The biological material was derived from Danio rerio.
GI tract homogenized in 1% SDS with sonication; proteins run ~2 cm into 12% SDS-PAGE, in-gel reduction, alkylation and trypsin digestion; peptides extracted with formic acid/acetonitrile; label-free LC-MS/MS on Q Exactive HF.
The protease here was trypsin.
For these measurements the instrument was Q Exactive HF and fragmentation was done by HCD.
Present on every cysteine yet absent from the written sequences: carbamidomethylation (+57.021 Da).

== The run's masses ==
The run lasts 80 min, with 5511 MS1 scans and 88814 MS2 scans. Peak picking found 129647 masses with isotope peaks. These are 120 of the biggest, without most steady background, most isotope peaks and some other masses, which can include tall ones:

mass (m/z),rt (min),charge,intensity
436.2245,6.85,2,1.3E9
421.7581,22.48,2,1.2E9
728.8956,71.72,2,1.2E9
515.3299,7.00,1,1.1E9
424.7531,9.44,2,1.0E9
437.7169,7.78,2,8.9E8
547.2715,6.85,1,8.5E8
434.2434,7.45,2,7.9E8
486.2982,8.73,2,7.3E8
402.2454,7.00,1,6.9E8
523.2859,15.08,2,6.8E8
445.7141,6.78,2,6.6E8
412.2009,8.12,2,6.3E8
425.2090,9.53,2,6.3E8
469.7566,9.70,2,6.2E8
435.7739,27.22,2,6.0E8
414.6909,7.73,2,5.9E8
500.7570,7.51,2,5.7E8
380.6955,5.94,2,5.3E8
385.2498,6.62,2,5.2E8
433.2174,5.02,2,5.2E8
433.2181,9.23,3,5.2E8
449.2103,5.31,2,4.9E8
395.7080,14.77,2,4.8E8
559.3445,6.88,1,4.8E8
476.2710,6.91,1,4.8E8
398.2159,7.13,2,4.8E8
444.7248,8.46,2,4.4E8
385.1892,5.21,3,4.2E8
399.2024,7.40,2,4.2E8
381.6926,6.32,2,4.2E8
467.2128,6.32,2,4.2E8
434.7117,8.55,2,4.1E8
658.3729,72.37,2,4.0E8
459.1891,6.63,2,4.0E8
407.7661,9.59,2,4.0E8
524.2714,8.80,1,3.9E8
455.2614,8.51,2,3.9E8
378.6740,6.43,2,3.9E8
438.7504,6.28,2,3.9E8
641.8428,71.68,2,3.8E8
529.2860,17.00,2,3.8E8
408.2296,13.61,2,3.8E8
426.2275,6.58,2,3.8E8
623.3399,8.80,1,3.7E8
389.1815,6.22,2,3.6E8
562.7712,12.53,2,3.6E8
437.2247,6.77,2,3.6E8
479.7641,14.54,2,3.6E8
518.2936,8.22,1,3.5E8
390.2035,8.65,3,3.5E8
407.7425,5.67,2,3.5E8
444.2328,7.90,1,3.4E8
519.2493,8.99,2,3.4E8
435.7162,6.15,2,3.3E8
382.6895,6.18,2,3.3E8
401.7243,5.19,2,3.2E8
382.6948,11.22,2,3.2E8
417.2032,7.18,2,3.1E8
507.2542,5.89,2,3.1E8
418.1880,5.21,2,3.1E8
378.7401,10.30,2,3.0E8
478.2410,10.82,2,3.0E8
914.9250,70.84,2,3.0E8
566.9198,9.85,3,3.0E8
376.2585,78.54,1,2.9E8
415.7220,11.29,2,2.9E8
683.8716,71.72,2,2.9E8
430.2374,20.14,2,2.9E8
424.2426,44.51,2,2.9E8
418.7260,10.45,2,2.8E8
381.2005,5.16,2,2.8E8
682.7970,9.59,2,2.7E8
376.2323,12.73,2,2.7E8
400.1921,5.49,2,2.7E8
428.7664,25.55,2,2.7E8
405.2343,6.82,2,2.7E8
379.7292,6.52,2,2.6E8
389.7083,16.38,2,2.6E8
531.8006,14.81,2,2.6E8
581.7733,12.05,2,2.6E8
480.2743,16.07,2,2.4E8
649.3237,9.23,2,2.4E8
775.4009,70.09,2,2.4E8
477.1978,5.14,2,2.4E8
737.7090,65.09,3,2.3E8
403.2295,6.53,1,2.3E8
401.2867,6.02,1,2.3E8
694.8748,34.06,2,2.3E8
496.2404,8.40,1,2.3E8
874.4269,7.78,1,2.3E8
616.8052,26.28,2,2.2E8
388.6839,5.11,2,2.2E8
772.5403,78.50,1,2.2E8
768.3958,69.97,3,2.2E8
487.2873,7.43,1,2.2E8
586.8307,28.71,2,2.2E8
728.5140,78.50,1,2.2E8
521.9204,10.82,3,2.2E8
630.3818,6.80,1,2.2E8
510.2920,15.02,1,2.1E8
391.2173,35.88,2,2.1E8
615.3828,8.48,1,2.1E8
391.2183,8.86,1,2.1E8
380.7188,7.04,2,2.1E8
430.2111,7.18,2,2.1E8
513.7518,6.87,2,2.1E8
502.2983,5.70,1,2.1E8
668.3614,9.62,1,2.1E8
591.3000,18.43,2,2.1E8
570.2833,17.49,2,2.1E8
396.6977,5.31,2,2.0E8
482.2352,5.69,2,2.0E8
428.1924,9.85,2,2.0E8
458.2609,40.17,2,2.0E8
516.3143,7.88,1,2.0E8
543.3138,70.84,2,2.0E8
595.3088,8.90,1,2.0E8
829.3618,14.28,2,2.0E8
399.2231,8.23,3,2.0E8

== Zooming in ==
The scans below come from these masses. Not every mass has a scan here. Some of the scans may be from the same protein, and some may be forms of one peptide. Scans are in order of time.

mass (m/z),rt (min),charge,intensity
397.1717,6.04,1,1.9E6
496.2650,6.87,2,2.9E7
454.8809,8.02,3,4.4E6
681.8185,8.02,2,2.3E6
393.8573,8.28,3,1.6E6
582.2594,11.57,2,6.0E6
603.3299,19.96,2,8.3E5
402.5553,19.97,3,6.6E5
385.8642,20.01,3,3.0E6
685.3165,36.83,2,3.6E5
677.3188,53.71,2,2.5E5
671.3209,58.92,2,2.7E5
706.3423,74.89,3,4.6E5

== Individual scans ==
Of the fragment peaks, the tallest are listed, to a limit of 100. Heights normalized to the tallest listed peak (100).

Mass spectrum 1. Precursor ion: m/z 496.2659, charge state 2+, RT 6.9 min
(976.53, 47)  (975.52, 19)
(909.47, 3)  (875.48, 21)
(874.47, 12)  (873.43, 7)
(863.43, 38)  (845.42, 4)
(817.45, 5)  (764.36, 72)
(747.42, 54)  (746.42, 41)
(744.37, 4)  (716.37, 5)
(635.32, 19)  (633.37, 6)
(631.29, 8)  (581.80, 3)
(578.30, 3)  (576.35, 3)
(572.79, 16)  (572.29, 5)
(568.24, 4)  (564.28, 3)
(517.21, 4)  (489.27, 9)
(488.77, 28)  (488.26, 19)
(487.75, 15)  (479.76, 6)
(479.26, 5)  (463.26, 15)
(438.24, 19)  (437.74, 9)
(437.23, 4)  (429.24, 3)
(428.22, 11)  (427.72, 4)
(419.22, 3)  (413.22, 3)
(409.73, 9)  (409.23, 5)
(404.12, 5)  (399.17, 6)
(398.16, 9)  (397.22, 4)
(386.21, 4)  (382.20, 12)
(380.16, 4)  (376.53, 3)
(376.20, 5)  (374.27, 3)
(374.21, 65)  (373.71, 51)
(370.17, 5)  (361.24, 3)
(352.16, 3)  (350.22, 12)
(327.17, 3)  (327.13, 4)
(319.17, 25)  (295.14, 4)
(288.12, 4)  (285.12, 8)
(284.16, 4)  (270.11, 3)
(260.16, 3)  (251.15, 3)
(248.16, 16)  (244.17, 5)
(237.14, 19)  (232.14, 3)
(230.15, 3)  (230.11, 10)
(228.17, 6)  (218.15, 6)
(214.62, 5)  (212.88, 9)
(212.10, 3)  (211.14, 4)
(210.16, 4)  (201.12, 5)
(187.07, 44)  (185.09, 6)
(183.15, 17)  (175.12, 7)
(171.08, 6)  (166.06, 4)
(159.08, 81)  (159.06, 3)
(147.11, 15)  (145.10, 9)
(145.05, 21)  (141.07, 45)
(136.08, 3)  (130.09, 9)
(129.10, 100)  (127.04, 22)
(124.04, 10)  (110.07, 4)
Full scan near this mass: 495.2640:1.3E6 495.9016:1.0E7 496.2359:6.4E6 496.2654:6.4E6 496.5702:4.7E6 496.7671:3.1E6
Marked peaks:
129.10 → y(1)-H2O
130.09 → y(1)-NH3
147.11 → y(1)
210.16 → b(2)-H2O
211.14 → b(2)-NH3
228.17 → b(2)
230.15 → y(2)-H2O
248.16 → y(2)
361.24 → y(3)
487.75 → p-NH3 2+
578.30 → y(5)
631.29 → b(6)
635.32 → y(6)
716.37 → a(7)
744.37 → b(7)
764.36 → y(7)
845.42 → b(8)
863.43 → y(8)
Ranked matches:
1) KVEGGCITK 99%
Source protein: Tetraspanin (cd151l, Q6P031)

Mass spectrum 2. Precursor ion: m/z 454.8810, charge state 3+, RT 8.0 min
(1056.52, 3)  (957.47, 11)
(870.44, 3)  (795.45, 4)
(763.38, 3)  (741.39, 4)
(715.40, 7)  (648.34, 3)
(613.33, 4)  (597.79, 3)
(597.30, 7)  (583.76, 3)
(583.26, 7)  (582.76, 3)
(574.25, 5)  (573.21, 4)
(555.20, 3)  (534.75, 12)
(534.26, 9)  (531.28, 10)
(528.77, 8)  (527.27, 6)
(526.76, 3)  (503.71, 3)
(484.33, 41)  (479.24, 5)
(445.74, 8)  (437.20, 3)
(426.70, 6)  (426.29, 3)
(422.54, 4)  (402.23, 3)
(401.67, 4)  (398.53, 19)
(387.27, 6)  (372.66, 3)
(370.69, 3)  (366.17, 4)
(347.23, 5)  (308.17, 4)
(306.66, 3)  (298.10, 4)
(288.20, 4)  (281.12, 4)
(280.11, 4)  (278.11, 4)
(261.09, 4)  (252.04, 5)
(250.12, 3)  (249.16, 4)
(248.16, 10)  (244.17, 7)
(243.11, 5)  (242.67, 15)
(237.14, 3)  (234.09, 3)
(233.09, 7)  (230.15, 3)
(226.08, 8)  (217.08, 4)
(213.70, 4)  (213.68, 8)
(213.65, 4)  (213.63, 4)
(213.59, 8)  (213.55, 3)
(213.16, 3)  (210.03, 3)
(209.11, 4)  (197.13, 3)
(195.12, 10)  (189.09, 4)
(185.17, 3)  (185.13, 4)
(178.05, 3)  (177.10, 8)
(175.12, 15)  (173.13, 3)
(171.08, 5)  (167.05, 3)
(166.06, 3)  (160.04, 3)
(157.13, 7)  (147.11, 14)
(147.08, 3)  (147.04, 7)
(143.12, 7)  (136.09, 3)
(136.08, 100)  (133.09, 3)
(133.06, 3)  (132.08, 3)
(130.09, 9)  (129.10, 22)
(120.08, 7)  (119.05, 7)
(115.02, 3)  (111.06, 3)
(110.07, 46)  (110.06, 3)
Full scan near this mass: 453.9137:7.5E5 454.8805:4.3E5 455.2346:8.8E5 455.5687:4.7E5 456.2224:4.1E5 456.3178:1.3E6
Marked peaks:
110.07 → imm H
129.10 → y(1)-H2O
130.09 → y(1)-NH3
136.08 → imm Y
147.11 → y(1)
230.15 → y(2)-H2O
248.16 → y(2)
250.12 → a(2)
261.09 → b(2)-NH3
278.11 → b(2)
347.23 → y(3)
479.24 → y(8) 2+
534.26 → y(9)-H2O 2+
534.75 → y(9)-NH3 2+
613.33 → y(5)
741.39 → y(6)
870.44 → y(7)
957.47 → y(8)
Ranked matches:
1) YNQSEQEHVTK 99%
Source protein: Tetraspanin (cd151l, Q6P031)

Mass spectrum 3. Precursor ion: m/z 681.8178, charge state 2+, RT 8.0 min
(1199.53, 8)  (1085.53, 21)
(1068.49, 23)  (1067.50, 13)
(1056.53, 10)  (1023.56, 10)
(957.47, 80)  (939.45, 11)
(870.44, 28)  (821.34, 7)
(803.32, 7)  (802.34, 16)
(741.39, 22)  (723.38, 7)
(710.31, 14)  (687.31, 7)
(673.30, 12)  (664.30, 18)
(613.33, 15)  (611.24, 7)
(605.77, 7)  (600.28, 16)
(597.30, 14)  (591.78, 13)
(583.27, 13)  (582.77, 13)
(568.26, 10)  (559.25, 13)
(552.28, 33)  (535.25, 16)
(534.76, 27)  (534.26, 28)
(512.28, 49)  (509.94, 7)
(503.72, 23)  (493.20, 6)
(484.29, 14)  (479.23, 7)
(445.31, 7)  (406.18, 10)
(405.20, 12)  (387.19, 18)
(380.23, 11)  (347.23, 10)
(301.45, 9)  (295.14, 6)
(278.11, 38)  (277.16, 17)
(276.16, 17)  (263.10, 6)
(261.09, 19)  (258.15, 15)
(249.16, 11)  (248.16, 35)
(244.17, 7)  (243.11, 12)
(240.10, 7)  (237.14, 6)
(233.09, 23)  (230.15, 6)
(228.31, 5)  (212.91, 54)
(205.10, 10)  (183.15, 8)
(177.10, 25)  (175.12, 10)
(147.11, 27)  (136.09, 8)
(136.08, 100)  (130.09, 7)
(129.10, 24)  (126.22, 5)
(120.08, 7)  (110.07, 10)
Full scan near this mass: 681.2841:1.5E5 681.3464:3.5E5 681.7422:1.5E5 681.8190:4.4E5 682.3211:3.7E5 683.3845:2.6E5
Same neutral mass as scan 2, in a different charge state and at about the same time. Recurring here: that scan's b(2), y(1), y(2), y(3), y(5), y(6), y(7) and y(8).
Marked peaks:
110.07 → imm H
129.10 → y(1)-H2O
130.09 → y(1)-NH3
136.08 → imm Y
147.11 → y(1)
230.15 → y(2)-H2O
237.14 → HV internal
243.11 → NQ internal
248.16 → y(2)
261.09 → b(2)-NH3
278.11 → b(2)
347.23 → y(3)
406.18 → b(3)
484.29 → y(4)
493.20 → b(4)
534.26 → y(9)-H2O 2+
534.76 → y(9)-NH3 2+
591.78 → y(10)-NH3 2+
600.28 → y(10) 2+
613.33 → y(5)
673.30 → p-NH3 2+
723.38 → y(6)-H2O
741.39 → y(6)
870.44 → y(7)
939.45 → y(8)-H2O
957.47 → y(8)
1067.50 → y(9)-H2O
1068.49 → y(9)-NH3
1085.53 → y(9)
Ranked matches:
1) YNQSEQEHVTK 99%
Source protein: Tetraspanin (cd151l, Q6P031)

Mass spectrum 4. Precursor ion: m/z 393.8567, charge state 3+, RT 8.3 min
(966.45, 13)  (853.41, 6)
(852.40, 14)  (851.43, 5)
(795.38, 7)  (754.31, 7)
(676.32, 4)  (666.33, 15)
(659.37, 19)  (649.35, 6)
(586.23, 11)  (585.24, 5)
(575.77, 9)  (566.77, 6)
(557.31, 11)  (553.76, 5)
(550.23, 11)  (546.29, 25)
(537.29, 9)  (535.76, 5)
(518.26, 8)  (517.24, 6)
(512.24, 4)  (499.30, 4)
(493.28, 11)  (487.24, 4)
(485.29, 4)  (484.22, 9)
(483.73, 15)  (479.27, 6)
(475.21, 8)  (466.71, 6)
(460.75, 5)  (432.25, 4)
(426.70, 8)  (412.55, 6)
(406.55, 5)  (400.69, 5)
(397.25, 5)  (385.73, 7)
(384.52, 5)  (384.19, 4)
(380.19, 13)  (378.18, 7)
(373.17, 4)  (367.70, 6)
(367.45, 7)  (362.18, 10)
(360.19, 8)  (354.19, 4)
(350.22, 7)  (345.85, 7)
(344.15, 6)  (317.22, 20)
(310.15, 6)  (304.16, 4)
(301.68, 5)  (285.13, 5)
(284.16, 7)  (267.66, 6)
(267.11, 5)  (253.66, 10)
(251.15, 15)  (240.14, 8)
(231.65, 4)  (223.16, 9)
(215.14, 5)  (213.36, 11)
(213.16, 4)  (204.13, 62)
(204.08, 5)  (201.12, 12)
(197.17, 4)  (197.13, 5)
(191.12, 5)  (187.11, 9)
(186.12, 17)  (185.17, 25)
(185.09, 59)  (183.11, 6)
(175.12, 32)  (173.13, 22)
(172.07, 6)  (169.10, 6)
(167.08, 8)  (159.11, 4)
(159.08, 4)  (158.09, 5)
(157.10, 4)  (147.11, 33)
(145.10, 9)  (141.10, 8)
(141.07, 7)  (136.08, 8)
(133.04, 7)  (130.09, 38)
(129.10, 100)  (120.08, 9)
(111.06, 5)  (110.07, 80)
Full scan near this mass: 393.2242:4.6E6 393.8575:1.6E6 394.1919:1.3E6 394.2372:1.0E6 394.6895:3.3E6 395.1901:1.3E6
Marked peaks:
110.07 → imm H
129.10 → y(1)-H2O
130.09 → y(1)-NH3
133.04 → imm C(cam)
147.11 → y(1)
223.16 → a(2)
251.15 → b(2)
344.15 → y(5) 2+
362.18 → b(3)-H2O
373.17 → y(3)-NH3
380.19 → b(3)
400.69 → y(6) 2+
493.28 → b(4)
517.24 → b(8) 2+
550.23 → y(4)
Ranked matches:
1) HLEIHCQDK 98%
Source protein: Cellular retinol-binding protein type II (rbp2a, Q8UVG6)

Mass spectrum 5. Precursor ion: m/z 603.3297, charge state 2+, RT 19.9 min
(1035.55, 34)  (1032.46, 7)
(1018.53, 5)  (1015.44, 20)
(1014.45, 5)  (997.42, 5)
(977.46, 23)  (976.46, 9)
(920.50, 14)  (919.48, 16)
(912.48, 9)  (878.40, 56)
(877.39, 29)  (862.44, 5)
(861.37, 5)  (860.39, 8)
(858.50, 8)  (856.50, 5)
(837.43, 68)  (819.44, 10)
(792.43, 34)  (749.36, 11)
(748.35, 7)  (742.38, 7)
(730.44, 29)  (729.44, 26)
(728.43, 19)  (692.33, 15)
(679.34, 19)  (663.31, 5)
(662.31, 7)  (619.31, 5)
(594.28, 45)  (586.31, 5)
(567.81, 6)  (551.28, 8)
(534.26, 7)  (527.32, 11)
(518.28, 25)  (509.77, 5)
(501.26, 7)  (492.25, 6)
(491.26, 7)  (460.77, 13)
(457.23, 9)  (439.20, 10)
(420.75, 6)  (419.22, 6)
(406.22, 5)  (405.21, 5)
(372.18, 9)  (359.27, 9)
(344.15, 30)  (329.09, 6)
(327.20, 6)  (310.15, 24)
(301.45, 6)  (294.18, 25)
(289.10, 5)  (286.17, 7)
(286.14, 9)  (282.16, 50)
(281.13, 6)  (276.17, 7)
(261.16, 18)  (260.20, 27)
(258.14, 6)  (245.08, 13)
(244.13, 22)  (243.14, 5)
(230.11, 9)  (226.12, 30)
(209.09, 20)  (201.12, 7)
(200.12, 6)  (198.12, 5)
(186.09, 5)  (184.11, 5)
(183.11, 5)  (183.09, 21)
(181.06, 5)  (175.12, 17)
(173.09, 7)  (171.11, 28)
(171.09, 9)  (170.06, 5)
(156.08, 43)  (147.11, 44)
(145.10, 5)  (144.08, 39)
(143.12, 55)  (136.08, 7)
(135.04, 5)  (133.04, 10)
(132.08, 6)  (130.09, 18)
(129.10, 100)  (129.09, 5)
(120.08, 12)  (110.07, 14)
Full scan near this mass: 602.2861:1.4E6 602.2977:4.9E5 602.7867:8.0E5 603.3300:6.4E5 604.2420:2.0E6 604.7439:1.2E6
Marked peaks:
120.08 → imm F
129.10 → y(1)-H2O
130.09 → y(1)-NH3
143.12 → a(2)
147.11 → y(1)
171.11 → b(2)
258.14 → a(3)
286.14 → b(3)
294.18 → y(2)
405.21 → y(3)-H2O
460.77 → y(7) 2+
518.28 → y(8) 2+
527.32 → b(5)
534.26 → y(4)-NH3
551.28 → y(4)
567.81 → y(9) 2+
662.31 → y(5)-NH3
679.34 → y(5)
792.43 → y(6)
912.48 → b(8)
1018.53 → y(8)-NH3
1035.55 → y(8)
Ranked matches:
1) AVDKLQQEFK 99%
Source protein: Tetraspanin (cd151l, Q6P031)

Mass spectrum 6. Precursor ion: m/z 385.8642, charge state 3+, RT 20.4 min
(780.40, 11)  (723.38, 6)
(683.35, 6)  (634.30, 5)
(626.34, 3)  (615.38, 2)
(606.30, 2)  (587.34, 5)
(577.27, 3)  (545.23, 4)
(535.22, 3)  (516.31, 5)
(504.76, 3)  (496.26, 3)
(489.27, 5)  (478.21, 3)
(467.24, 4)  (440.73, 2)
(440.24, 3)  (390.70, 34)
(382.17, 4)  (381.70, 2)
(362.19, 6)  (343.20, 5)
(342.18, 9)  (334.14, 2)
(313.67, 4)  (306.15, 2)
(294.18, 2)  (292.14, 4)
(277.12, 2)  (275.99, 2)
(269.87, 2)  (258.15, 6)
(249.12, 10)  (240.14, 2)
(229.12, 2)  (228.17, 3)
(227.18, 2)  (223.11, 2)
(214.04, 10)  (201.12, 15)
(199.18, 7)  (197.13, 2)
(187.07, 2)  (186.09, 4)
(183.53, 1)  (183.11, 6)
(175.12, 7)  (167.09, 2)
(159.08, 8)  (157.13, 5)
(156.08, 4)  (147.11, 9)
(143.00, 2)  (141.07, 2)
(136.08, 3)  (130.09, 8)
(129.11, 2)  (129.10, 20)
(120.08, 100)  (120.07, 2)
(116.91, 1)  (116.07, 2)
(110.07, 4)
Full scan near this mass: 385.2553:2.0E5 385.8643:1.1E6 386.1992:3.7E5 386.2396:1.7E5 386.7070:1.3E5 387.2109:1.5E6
Marked peaks: no assignments
Ranked matches: unassigned

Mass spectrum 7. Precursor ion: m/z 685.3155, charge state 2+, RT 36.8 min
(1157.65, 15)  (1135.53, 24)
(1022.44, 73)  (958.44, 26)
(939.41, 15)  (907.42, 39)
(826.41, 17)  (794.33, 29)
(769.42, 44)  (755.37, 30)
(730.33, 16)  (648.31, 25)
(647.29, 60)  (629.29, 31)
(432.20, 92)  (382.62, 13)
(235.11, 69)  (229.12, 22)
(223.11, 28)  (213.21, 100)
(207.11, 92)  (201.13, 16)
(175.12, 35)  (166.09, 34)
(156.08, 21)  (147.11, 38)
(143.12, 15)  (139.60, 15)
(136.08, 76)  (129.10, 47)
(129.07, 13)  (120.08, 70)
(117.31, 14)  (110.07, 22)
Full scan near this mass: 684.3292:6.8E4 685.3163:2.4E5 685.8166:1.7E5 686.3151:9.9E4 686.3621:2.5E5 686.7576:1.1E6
Marked peaks:
136.08 → imm Y
175.12 → y(1)
201.13 → LD-CO internal
207.11 → a(2)
229.12 → LD internal
235.11 → b(2)
432.20 → y(3)
629.29 → y(5)-H2O
647.29 → y(5)
730.33 → y(6)-CH4SO
794.33 → y(6)
907.42 → y(7)
958.44 → y(8)-CH4SO
1022.44 → y(8)
1135.53 → y(9)
Ranked matches:
1) AYLDLM[+15.9949]SQPCR 99%
Source protein: glutathione transferase (gstt2, Q7SXG6)

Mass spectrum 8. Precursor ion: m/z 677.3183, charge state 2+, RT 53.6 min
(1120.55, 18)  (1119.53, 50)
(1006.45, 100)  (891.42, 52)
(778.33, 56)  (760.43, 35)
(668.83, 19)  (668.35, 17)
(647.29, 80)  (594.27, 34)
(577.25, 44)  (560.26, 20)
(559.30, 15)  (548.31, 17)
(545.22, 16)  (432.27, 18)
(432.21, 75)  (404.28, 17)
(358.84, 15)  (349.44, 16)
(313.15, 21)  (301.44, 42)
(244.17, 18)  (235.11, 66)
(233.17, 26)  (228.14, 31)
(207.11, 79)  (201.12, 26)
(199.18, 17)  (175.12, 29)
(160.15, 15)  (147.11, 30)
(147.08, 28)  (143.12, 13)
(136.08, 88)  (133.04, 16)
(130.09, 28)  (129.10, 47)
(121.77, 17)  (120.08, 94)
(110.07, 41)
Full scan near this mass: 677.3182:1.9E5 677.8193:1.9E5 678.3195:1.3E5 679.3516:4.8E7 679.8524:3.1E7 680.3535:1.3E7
Against scan 7, the neutral mass is about 15.99 Da lighter. The peaks in common include scan 7's b(2), y(1), y(3) and y(5). Shifted by that mass: that scan's y(6) to 778.33, y(7) to 891.42, y(8) to 1006.45, y(9) to 1119.53.
Marked peaks:
133.04 → imm C(cam)
136.08 → imm Y
175.12 → y(1)
207.11 → a(2)
235.11 → b(2)
313.15 → SQP internal
432.21 → y(3)
560.26 → y(4)
647.29 → y(5)
778.33 → y(6)
891.42 → y(7)
1006.45 → y(8)
1119.53 → y(9)
Ranked matches:
1) AYLDLMSQPCR 99%
Source protein: glutathione transferase (gstt2, Q7SXG6)

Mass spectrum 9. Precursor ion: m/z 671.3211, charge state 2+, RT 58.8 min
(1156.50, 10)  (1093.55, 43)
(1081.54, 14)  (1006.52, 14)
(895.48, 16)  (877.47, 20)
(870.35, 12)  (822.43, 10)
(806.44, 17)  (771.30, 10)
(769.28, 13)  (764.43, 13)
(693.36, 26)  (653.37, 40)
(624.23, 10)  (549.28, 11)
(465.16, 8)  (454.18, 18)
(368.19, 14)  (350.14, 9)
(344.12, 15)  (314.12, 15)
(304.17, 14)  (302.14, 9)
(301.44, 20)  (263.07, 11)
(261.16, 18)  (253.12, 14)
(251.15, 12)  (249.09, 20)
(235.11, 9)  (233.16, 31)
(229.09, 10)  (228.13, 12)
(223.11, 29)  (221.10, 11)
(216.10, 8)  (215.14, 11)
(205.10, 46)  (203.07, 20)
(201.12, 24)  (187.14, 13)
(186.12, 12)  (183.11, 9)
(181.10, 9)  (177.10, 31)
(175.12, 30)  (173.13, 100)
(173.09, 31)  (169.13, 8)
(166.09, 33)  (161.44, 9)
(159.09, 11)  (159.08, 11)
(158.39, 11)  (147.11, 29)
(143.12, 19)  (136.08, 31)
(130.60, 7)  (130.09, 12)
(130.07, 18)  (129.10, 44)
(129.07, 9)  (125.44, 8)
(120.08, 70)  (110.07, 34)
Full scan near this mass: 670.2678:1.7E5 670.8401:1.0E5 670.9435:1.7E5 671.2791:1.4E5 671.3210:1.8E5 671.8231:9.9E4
Marked peaks:
120.08 → imm F
175.12 → y(1)
221.10 → a(2)
249.09 → b(2)
304.17 → y(2)
465.16 → b(4)
693.36 → y(5)
806.44 → y(6)
877.47 → y(7)
1006.52 → y(8)
1093.55 → y(9)
Ranked matches:
1) M[+15.9949]TSEAIEFLER 99%
Source protein: Steryl-sulfatase isoform X1 (sts, A0ACD6B647)

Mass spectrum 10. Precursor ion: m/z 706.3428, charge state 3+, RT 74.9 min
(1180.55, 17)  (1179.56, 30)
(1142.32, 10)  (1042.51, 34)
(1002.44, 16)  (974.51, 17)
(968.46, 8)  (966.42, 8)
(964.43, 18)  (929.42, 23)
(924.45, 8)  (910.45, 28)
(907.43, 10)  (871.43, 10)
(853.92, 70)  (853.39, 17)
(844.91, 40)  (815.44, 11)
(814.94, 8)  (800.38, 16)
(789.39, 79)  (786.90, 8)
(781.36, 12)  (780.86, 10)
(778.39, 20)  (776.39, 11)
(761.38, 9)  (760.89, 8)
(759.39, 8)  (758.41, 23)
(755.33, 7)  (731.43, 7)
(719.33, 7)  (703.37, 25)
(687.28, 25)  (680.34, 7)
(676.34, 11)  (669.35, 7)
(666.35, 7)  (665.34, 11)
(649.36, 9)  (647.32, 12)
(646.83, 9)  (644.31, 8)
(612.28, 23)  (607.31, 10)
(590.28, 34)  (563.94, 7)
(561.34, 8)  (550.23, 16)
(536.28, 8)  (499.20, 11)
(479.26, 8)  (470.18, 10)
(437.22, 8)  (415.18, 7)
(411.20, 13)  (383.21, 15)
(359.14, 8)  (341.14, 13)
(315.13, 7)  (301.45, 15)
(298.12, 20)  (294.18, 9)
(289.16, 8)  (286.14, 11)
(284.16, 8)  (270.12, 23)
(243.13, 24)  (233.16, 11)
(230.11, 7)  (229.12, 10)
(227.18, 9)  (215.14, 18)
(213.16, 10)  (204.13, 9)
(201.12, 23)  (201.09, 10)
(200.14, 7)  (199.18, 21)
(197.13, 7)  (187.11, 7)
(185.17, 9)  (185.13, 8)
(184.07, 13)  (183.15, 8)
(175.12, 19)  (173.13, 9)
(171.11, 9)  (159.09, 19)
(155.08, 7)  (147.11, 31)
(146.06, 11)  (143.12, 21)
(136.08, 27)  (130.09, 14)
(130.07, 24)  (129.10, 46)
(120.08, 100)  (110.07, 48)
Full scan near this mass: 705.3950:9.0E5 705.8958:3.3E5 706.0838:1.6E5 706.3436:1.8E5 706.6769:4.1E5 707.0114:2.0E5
Marked peaks:
110.07 → imm H
129.10 → y(1)-H2O
130.09 → y(1)-NH3
147.11 → y(1)
159.09 → imm W
270.12 → a(2)
286.14 → GDL internal
298.12 → b(2)
383.21 → a(3)
411.20 → b(3)
415.18 → IEGD internal
550.23 → y(4)
590.28 → y(9) 2+
607.31 → y(15) 3+
646.83 → y(10) 2+
687.28 → y(5)
703.37 → y(11) 2+
760.89 → y(12) 2+
789.39 → y(13) 2+
800.38 → y(6)
844.91 → y(14)-H2O 2+
853.92 → y(14) 2+
910.45 → y(15) 2+
929.42 → y(7)
1042.51 → y(8)
1179.56 → y(9)
Ranked matches:
1) [-17.0265]-QWIEGDLLHLEIHCQDK 99%
Source protein: Cellular retinol-binding protein type II (rbp2a, Q8UVG6)

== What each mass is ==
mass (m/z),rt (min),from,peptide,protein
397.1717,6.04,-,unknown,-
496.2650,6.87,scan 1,KVEGGCITK,cd151l
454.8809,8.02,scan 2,YNQSEQEHVTK,cd151l
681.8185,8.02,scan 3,YNQSEQEHVTK,cd151l
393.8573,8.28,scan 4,HLEIHCQDK,rbp2a
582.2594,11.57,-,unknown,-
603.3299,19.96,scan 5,AVDKLQQEFK,cd151l
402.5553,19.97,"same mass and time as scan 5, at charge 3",AVDKLQQEFK,cd151l
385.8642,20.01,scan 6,unknown,-
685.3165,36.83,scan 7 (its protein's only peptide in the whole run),AYLDLM[+15.9949]SQPCR,gstt2 (rests on one peptide)
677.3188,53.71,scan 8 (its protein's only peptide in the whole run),AYLDLMSQPCR,gstt2 (rests on one peptide)
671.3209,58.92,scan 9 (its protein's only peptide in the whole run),M[+15.9949]TSEAIEFLER,sts (rests on one peptide)
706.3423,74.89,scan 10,[-17.0265]-QWIEGDLLHLEIHCQDK,rbp2a

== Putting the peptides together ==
- Scans 1, 2, 3 and 5: 3 peptides of Tetraspanin (cd151l, Q6P031). These scans cover residues 134-154 and 204-212 of its 254 residues.
- Scans 4 and 10: 2 peptides of Cellular retinol-binding protein type II (rbp2a, Q8UVG6). These scans cover residues 109-125 of its 135 residues.